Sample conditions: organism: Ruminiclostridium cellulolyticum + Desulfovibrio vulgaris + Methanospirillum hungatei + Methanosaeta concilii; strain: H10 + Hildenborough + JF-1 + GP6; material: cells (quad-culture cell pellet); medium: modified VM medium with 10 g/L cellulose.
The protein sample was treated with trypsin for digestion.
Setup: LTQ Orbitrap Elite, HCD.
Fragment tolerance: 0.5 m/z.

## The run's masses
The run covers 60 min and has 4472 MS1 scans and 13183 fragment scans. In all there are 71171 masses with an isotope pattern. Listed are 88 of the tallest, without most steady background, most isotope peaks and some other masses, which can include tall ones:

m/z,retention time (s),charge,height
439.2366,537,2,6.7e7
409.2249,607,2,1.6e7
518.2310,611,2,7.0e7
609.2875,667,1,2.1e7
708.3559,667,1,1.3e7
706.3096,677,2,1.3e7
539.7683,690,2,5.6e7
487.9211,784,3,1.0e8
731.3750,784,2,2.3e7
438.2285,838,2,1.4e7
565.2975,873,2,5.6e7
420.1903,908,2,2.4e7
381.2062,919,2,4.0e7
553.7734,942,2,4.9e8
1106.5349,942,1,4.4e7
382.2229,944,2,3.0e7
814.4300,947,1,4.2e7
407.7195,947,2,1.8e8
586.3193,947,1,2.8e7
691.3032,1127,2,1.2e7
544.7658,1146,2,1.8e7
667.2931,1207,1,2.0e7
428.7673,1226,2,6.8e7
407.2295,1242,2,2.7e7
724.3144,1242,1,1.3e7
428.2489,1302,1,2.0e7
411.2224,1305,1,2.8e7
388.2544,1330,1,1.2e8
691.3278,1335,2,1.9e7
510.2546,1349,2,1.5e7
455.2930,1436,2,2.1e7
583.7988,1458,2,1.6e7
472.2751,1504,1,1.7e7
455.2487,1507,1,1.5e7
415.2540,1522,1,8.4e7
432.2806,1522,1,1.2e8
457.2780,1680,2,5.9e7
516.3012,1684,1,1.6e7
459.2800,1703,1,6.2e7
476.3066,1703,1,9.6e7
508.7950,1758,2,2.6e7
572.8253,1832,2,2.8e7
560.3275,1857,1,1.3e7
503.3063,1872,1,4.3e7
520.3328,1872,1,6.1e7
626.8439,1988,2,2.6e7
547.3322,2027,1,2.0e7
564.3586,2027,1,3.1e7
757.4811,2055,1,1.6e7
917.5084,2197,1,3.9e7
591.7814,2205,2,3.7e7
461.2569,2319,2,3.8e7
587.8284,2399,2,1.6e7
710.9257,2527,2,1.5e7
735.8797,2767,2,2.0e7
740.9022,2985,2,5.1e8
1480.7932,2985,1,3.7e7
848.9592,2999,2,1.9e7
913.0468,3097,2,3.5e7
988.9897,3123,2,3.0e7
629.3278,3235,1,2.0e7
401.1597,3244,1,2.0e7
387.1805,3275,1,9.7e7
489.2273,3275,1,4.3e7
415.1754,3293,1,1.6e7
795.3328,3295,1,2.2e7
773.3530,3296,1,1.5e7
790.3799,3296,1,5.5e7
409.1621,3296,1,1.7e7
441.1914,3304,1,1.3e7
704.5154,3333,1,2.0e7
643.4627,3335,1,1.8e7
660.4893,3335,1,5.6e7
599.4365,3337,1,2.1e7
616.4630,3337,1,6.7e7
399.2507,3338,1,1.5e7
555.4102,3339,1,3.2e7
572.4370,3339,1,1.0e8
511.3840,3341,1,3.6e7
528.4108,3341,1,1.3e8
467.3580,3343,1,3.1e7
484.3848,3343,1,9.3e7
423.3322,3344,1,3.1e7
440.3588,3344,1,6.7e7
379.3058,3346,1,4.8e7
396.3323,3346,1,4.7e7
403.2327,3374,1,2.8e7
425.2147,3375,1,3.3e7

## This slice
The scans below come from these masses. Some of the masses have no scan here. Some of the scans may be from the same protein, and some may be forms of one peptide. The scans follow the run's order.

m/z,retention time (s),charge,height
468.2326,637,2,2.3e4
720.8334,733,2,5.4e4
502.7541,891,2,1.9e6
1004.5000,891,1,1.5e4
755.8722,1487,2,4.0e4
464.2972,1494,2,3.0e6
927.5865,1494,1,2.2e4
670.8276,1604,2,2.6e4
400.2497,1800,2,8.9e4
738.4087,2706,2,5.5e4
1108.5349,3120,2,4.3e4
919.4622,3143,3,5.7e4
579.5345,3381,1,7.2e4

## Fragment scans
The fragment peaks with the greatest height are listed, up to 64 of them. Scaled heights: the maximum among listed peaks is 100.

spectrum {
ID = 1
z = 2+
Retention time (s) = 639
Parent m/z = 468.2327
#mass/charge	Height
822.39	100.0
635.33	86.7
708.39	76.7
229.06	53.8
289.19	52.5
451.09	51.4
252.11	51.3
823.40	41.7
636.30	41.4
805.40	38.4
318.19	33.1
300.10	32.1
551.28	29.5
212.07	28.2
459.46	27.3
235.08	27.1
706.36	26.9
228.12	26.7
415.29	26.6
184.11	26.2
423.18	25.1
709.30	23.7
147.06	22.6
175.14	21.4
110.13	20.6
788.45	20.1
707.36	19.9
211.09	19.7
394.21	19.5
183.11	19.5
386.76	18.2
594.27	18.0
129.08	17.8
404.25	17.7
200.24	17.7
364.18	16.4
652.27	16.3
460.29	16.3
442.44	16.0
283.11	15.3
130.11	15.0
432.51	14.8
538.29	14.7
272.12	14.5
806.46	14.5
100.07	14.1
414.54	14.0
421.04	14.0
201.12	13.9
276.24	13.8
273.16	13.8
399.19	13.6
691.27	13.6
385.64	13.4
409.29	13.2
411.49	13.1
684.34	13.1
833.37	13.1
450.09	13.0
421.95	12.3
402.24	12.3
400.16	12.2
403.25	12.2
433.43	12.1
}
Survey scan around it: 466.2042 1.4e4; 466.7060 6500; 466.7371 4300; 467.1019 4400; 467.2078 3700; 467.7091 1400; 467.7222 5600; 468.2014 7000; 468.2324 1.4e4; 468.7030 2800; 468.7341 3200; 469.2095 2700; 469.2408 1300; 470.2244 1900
Fragment ions: 147.06 [y1 +K], 276.24 [y2 +E], 423.18 [y3 +F], 594.27 [y5 +GN], 708.39 [y6 +N], 822.39 [y7 +N], 228.12 [b2 +IN], 399.19 [b4 +NG], 129.08 [y1-H2O], 691.27 [y6-NH3], 211.09 [b2-NH3], 459.46 [prec-H2O^2], 709.30 [y6 13C], 823.40 [y7 13C]
Likeliest peptide: INNGNFEK (99%)
Source protein: Hexokinase (Ccel_3221, B8I0V5)

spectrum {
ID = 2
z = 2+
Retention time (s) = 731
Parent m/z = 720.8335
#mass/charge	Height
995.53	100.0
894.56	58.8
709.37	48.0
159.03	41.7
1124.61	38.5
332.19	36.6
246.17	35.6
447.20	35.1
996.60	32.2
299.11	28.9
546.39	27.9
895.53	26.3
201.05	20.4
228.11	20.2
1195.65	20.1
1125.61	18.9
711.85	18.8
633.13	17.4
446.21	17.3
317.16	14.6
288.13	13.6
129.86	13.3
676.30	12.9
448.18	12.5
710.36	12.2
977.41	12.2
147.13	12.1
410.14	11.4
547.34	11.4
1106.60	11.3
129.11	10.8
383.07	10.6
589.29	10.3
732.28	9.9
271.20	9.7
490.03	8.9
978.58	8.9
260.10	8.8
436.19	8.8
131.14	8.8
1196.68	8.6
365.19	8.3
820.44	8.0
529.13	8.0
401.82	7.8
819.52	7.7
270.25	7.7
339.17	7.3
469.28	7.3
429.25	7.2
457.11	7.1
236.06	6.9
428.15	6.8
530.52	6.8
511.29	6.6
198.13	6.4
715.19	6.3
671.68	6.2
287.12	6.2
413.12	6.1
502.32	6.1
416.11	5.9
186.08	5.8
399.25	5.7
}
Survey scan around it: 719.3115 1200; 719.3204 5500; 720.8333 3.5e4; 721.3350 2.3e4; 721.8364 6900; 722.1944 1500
Fragment ions: 147.13 [y1 +K], 332.19 [y3 +GQ], 447.20 [y4 +D], 546.39 [y5 +V], 709.37 [y6 +Y], 894.56 [y8 +GQ], 995.53 [y9 +T], 1124.61 [y10 +E], 1195.65 [y11 +A], 159.03 [b2 +TG], 246.17 [b3 +S], 317.16 [b4 +A], 446.21 [b5 +E], 732.28 [b8 +TGQ], 129.11 [y1-H2O], 819.52 [y7-H2O], 820.44 [y7-NH3], 1106.60 [y10-H2O], 589.29 [y11-H2O^2], 228.11 [b3-H2O], 299.11 [b4-H2O], 428.15 [b5-H2O], 715.19 [b8-NH3], 131.14 [a2], 711.85 [prec-H2O^2], 448.18 [y4 13C], 710.36 [y6 13C], 895.53 [y8 13C], 996.60 [y9 13C], 1125.61 [y10 13C], 1196.68 [y11 13C]
Likeliest peptide: TGSAETGQYVDGQK (99%)
Source protein: Penicillin-binding protein transpeptidase (Ccel_1486, B8I213)

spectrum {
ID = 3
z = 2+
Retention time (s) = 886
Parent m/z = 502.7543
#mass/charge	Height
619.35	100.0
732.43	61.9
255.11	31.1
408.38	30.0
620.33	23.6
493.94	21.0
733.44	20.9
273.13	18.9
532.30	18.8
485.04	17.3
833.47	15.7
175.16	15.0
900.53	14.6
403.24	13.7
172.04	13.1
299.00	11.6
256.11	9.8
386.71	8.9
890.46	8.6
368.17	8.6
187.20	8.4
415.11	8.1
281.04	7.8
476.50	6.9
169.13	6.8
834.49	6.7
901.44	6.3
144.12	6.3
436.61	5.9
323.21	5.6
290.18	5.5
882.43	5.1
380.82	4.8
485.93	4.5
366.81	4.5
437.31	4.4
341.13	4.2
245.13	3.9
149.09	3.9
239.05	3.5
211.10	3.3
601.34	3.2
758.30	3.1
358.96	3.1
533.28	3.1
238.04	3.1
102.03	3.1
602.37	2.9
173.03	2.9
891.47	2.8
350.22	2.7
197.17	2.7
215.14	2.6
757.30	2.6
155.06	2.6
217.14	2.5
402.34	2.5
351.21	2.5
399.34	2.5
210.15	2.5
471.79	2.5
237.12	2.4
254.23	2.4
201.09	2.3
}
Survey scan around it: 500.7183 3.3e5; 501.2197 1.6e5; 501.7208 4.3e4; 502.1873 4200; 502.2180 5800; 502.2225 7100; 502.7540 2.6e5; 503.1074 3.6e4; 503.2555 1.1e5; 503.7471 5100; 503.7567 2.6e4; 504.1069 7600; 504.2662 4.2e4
Fragment ions: 175.16 [y1 +R], 290.18 [y2 +D], 403.24 [y3 +I], 532.30 [y4 +E], 619.35 [y5 +S], 732.43 [y6 +I], 366.81 [y6^2], 833.47 [y7 +T], 890.46 [y8 +G], 172.04 [b2 +NG], 273.13 [b3 +T], 601.34 [y5-H2O], 408.38 [y7-H2O^2], 155.06 [b2-NH3], 255.11 [b3-H2O], 368.17 [b4-H2O], 144.12 [a2], 245.13 [a3], 493.94 [prec-H2O^2], 533.28 [y4 13C], 620.33 [y5 13C], 733.44 [y6 13C], 834.49 [y7 13C], 891.47 [y8 13C]
Likeliest peptide: NGTISEIDR (99%)
Source protein: Outer membrane protein-like protein (Ccel_3396, B8I1P9)

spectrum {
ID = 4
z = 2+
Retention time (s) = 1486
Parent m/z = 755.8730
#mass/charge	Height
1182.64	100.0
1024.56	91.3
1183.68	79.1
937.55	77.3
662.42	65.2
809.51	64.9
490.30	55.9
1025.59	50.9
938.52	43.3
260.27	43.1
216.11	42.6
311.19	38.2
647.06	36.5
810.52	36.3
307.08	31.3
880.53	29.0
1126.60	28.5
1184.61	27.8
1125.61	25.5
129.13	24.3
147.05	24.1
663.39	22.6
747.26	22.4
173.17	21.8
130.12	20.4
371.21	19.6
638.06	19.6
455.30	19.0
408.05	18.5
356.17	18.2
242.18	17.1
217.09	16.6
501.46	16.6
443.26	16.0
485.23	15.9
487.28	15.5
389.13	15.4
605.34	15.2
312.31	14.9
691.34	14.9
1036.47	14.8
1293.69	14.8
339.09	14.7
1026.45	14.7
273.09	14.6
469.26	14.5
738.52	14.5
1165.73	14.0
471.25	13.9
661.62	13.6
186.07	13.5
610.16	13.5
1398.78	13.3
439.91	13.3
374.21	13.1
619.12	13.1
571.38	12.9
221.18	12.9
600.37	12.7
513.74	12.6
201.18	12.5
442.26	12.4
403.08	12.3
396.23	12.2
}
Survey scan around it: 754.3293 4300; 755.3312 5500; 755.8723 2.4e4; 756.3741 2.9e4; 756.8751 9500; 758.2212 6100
Fragment ions: 147.05 [y1 +K], 260.27 [y2 +L], 490.30 [y4 +TE], 605.34 [y5 +D], 662.42 [y6 +G], 809.51 [y7 +F], 880.53 [y8 +A], 937.55 [y9 +G], 1024.56 [y10 +S], 1125.61 [y11 +T], 1182.64 [y12 +G], 201.18 [b2 +IS], 487.28 [b5 +QGT], 129.13 [y1-H2O], 242.18 [y2-H2O], 371.21 [y3-H2O], 1293.69 [y13-NH3], 647.06 [y13-H2O^2], 311.19 [b3-H2O], 469.26 [b5-H2O], 173.17 [a2], 663.39 [y6 13C], 810.52 [y7 13C], 938.52 [y9 13C], 1025.59 [y10 13C], 1183.68 [y12 13C]
Likeliest peptide: ISQGTSGAFGDTELK (99%)
Source protein: Cellulosome anchoring protein cohesin region (Ccel_0733, B8I7V5)

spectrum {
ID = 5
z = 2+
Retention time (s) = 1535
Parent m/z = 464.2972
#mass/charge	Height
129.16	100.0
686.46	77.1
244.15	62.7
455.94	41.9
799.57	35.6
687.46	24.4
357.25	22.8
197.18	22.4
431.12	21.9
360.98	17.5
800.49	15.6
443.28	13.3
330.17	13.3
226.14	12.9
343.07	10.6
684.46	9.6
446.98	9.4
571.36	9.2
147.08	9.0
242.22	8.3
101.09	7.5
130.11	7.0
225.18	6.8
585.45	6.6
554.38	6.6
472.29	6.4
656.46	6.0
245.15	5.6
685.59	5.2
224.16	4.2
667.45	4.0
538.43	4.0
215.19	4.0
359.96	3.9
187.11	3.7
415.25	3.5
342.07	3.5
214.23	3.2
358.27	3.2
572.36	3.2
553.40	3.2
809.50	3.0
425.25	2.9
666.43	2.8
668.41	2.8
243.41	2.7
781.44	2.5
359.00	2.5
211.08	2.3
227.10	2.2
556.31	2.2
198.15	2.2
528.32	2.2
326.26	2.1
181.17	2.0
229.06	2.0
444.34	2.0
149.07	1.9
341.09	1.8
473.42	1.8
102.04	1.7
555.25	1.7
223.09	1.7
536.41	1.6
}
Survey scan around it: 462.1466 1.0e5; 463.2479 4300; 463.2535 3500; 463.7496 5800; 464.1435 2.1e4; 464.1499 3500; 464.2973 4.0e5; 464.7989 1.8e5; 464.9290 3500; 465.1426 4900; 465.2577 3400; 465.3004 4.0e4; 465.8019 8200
Fragment ions: 147.08 [y1 +K], 244.15 [y2 +P], 357.25 [y3 +L], 472.29 [y4 +D], 585.45 [y5 +I], 686.46 [y6 +T], 799.57 [y7 +I], 242.22 [b2 +KI], 571.36 [b5 +TID], 684.46 [b6 +L], 129.16 [y1-H2O], 226.14 [y2-H2O], 224.16 [b2-H2O], 225.18 [b2-NH3], 326.26 [b3-NH3], 553.40 [b5-H2O], 554.38 [b5-NH3], 666.43 [b6-H2O], 667.45 [b6-NH3], 101.09 [a1], 214.23 [a2], 656.46 [a6], 358.27 [y3 13C], 473.42 [y4 13C], 555.25 [b5-NH3 13C], 572.36 [b5 13C], 685.59 [b6 13C], 687.46 [y6 13C], 800.49 [y7 13C]
Likeliest peptide: KITIDLPK (99%)
Source protein: GerMN domain-containing protein (Ccel_2460, B8I624)

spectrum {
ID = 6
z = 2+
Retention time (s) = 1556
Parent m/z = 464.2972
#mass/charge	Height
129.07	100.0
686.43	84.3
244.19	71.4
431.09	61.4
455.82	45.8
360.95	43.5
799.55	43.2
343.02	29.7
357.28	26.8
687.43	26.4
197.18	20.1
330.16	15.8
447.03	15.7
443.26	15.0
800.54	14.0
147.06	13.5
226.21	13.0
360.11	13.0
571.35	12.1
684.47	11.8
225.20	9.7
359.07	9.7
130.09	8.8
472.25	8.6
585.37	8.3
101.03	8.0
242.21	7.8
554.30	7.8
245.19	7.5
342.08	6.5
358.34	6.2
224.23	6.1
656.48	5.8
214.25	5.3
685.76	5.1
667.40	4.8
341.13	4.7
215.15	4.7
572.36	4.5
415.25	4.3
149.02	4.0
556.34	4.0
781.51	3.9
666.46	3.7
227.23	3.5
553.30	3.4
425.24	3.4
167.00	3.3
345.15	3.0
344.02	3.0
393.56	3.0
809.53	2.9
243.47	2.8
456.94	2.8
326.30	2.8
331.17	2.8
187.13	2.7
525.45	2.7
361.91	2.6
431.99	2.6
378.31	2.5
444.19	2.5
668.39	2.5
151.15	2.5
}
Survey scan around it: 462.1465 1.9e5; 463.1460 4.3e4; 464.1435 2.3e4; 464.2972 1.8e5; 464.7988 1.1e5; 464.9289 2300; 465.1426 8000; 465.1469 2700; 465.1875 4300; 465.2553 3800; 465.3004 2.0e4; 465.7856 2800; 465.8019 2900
The same precursor as scan 5 and at about the same time. The peaks in common include that scan's b6, y1, y2, y3, y4, y5, y6 and y7.
Fragment ions: 147.06 [y1 +K], 244.19 [y2 +P], 357.28 [y3 +L], 472.25 [y4 +D], 585.37 [y5 +I], 686.43 [y6 +T], 799.55 [y7 +I], 242.21 [b2 +KI], 571.35 [b5 +TID], 684.47 [b6 +L], 129.07 [y1-H2O], 226.21 [y2-H2O], 224.23 [b2-H2O], 225.20 [b2-NH3], 326.30 [b3-NH3], 553.30 [b5-H2O], 554.30 [b5-NH3], 666.46 [b6-H2O], 667.40 [b6-NH3], 101.03 [a1], 214.25 [a2], 656.48 [a6], 358.34 [y3 13C], 572.36 [b5 13C], 687.43 [y6 13C], 800.54 [y7 13C]
Likeliest peptide: KITIDLPK (99%)
Source protein: GerMN domain-containing protein (Ccel_2460, B8I624)

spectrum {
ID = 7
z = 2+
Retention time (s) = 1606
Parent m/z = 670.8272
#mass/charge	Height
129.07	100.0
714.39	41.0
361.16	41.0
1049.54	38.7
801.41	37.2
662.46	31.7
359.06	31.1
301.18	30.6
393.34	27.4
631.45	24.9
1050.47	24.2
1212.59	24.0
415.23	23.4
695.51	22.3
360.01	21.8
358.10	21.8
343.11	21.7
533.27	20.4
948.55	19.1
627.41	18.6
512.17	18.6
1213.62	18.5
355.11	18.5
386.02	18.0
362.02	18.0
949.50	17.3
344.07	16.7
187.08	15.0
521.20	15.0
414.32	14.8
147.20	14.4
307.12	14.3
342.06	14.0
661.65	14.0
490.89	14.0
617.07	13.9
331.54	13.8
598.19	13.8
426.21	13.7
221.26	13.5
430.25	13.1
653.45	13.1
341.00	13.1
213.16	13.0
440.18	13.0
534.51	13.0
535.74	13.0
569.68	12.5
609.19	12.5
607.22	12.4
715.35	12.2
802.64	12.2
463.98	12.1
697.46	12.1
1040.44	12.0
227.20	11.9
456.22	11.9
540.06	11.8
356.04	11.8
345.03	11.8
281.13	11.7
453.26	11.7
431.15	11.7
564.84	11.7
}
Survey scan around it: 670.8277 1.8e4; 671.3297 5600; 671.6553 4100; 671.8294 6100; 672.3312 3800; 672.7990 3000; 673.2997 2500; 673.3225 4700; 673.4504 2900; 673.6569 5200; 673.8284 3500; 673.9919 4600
Fragment ions: 147.20 [y1 +K], 301.18 [y3 +PG], 415.23 [y4 +N], 714.39 [y7 +PSD], 801.41 [y8 +S], 948.55 [y9 +F], 1049.54 [y10 +T], 1212.59 [y11 +Y], 393.34 [b3 +KYT], 627.41 [b5 +FS], 1040.44 [b9], 129.07 [y1-H2O], 715.35 [y7 13C], 1050.47 [y10 13C], 1213.62 [y11 13C]
Likeliest peptide: KYTFSPSDNPGK (99%)
Source protein: GerMN domain-containing protein (Ccel_2460, B8I624)

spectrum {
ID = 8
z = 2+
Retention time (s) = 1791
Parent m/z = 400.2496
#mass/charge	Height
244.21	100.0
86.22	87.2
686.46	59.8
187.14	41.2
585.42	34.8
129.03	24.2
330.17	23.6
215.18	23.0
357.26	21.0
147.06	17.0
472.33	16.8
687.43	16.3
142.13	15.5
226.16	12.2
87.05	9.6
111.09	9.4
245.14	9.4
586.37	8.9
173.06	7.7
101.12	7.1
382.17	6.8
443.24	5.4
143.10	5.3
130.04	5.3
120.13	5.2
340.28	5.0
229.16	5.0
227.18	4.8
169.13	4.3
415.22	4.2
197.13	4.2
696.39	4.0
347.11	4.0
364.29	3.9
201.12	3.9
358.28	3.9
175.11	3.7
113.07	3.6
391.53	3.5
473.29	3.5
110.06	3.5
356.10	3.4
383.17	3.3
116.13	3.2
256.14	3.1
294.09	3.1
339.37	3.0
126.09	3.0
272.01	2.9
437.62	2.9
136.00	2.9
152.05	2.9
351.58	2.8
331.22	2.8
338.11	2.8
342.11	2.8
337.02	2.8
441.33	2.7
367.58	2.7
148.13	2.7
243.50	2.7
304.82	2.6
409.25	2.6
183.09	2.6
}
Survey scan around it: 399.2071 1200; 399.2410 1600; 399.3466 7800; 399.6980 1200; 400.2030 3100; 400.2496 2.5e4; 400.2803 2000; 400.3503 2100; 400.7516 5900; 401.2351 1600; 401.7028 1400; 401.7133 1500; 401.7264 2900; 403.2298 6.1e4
Compared with scan 5, the neutral mass is about 128.10 Da lighter. Recurring here: scan 5's y1, y2, y3, y4, y5 and y6. Shifted by that mass: scan 5's b5 to 443.24 (b4 here).
Fragment ions: 147.06 [y1 +K], 244.21 [y2 +P], 357.26 [y3 +L], 472.33 [y4 +D], 585.42 [y5 +I], 686.46 [y6 +T], 215.18 [b2 +IT], 443.24 [b4 +ID], 226.16 [y2-H2O], 340.28 [y3-NH3], 197.13 [b2-H2O], 187.14 [a2], 358.28 [y3 13C], 473.29 [y4 13C], 586.37 [y5 13C], 687.43 [y6 13C]
Likeliest peptide: ITIDLPK (99%)
Source protein: GerMN domain-containing protein (Ccel_2460, B8I624)

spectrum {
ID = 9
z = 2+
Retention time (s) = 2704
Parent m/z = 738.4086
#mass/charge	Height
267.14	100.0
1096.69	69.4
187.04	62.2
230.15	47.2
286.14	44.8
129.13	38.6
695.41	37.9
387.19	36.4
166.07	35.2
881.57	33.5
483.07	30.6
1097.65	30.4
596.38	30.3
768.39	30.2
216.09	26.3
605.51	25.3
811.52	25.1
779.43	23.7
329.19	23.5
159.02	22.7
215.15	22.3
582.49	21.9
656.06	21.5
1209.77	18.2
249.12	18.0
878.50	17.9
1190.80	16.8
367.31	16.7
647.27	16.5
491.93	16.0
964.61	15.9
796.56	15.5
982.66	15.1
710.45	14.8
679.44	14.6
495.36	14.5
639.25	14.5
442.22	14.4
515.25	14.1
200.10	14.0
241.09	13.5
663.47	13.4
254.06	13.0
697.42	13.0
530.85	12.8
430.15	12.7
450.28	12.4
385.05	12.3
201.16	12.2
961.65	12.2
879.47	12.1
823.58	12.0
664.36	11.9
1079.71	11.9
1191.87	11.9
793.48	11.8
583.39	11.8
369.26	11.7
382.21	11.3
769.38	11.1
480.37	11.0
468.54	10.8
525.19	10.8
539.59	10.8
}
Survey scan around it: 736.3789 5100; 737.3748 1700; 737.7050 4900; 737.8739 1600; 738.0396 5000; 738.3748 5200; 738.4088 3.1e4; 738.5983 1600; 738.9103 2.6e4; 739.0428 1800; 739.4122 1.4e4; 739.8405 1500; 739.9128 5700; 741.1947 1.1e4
Fragment ions: 166.07 [y1 +F], 267.14 [y2 +T], 961.65 [y9], 1190.80 [y11 +TK], 187.04 [b2 +DA], 286.14 [b3 +V], 387.19 [b4 +T], 515.25 [b5 +K], 768.39 [b8 +PGV], 881.57 [b9 +I], 982.66 [b10 +T], 491.93 [b10^2], 1096.69 [b11 +N], 1209.77 [b12 +I], 605.51 [b12^2], 656.06 [b13^2 +T], 249.12 [y2-H2O], 369.26 [b4-H2O], 964.61 [b10-H2O], 159.02 [a2], 769.38 [b8 13C], 1097.65 [b11 13C], 1191.87 [y11 13C]
Likeliest peptide: DAVTKPGVITNITF (99%)
Source protein: Cellulosome anchoring protein cohesin region (Ccel_0733, B8I7V5)

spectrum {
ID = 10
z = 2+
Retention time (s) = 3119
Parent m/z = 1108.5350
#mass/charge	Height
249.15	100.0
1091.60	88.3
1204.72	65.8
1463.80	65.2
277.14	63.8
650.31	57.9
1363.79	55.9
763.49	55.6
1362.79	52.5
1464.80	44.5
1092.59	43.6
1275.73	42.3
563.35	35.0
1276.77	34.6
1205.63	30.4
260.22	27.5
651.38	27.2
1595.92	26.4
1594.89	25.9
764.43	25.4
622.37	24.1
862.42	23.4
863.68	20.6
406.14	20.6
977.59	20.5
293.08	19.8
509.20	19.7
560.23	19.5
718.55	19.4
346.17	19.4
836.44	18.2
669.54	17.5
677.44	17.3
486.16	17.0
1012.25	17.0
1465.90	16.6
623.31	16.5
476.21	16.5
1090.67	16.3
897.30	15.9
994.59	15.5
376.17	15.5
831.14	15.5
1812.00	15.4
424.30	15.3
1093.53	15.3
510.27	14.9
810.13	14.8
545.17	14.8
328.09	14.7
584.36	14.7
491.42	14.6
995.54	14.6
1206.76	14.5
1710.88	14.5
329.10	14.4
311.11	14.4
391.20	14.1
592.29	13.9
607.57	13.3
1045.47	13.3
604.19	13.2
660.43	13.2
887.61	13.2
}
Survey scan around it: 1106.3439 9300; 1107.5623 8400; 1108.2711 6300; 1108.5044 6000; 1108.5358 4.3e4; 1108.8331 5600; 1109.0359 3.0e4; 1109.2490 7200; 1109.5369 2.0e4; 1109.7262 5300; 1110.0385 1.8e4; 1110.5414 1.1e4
Fragment ions: 260.22 [y2 +IK], 476.21 [y4 +TD], 563.35 [y5 +S], 650.31 [y6 +S], 763.49 [y7 +L], 862.42 [y8 +V], 977.59 [y9 +N[+0.9840]], 1091.60 [y10 +N], 1204.72 [y11 +I], 1275.73 [y12 +A], 1362.79 [y13 +S], 1463.80 [y14 +T], 1594.89 [y15 +M], 277.14 [b2 +LY], 406.14 [b3 +E], 622.37 [b5 +TD], 836.44 [b7-H2O], 994.59 [b9-H2O], 249.15 [a2], 651.38 [y6 13C], 764.43 [y7 13C], 1092.59 [y10 13C], 1205.63 [y11 13C], 1276.77 [y12 13C], 1363.79 [y13 13C], 1464.80 [y14 13C], 1595.92 [y15 13C]
Likeliest peptide: LYETDMTSAINN[+0.9840]VLSSTDIK (90%) or LYETDMTSAIN[+0.9840]NVLSSTDIK (5%)
Source protein: GerMN domain-containing protein (Ccel_2460, B8I624)

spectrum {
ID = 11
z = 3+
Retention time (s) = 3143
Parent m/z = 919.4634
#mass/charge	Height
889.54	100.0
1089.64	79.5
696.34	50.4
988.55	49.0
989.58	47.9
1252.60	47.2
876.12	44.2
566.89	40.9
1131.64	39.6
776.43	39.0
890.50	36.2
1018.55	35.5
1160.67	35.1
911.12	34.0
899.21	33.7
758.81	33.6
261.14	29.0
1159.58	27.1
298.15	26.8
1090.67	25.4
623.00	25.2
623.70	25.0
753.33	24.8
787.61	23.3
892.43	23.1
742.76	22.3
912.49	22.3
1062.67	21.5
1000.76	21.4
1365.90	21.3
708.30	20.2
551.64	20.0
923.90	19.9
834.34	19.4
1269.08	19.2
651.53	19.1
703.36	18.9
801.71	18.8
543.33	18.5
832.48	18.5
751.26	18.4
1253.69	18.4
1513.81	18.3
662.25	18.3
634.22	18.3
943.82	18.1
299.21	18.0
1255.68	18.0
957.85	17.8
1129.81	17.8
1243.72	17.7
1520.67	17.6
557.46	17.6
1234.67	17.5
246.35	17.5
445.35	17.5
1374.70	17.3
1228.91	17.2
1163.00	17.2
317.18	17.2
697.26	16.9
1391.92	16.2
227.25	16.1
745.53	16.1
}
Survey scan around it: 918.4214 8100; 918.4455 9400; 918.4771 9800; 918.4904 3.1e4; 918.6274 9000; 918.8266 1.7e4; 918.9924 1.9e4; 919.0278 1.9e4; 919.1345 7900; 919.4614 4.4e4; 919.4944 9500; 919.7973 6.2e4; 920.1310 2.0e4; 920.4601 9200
Fragment ions: 246.35 [y2 +VK], 317.18 [y3 +A], 662.25 [y6 +DTE], 776.43 [y7 +N], 889.54 [y8 +L], 988.55 [y9 +V], 1089.64 [y10 +T], 1252.60 [y11 +Y], 1365.90 [y12 +L], 261.14 [b2 +LM[+15.9949]], 832.48 [b7], 1018.55 [b9 +GE], 1131.64 [b10 +L], 623.00 [b11^2 +L], 696.34 [b12^2 +M[+15.9949]], 753.33 [b13^2 +L], 834.34 [b14^2 +Y], 1234.67 [y11-H2O], 1374.70 [b12-NH3], 876.12 [b15-H2O^2], 445.35 [y8^2 or b8^2], 890.50 [y8 13C], 1090.67 [y10 13C], 1253.69 [y11 13C]
Likeliest peptide: LM[+15.9949]SLNEQGELLM[+15.9949]LYTVLNDTEAVK (99%)
Source protein: Outer membrane protein-like protein (Ccel_3396, B8I1P9)

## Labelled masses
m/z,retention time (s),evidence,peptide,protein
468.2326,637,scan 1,INNGNFEK,Hexokinase (B8I0V5)
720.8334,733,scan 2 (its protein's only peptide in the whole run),TGSAETGQYVDGQK,Penicillin-binding protein transpeptidase (B8I213) (rests on one peptide)
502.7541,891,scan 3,NGTISEIDR,Outer membrane protein-like protein (B8I1P9)
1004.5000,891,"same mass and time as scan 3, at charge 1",NGTISEIDR,Outer membrane protein-like protein (B8I1P9)
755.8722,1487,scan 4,ISQGTSGAFGDTELK,Cellulosome anchoring protein cohesin region (B8I7V5)
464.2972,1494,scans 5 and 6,KITIDLPK,GerMN domain-containing protein (B8I624)
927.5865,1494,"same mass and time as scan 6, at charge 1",KITIDLPK,GerMN domain-containing protein (B8I624)
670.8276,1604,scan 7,KYTFSPSDNPGK,GerMN domain-containing protein (B8I624)
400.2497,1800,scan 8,ITIDLPK,GerMN domain-containing protein (B8I624)
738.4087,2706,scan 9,DAVTKPGVITNITF,Cellulosome anchoring protein cohesin region (B8I7V5)
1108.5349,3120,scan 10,LYETDMTSAINN[+0.9840]VLSSTDIK (site uncertain),GerMN domain-containing protein (B8I624)
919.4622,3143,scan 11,LM[+15.9949]SLNEQGELLM[+15.9949]LYTVLNDTEAVK,Outer membrane protein-like protein (B8I1P9)
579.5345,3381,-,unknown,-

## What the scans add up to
- Scans 3 and 11: 2 peptides of Outer membrane protein-like protein (Ccel_3396, B8I1P9). These scans cover residues 93-116 and 193-201 of its 414 residues.
- Scans 4 and 9: 2 peptides of Cellulosome anchoring protein cohesin region (Ccel_0733, B8I7V5). These scans cover residues 176-189 and 202-216 of its 230 residues.
- Scans 5, 6, 7, 8 and 10: 4 peptides of GerMN domain-containing protein (Ccel_2460, B8I624). These scans cover residues 101-120, 130-137 and 199-210 of its 215 residues.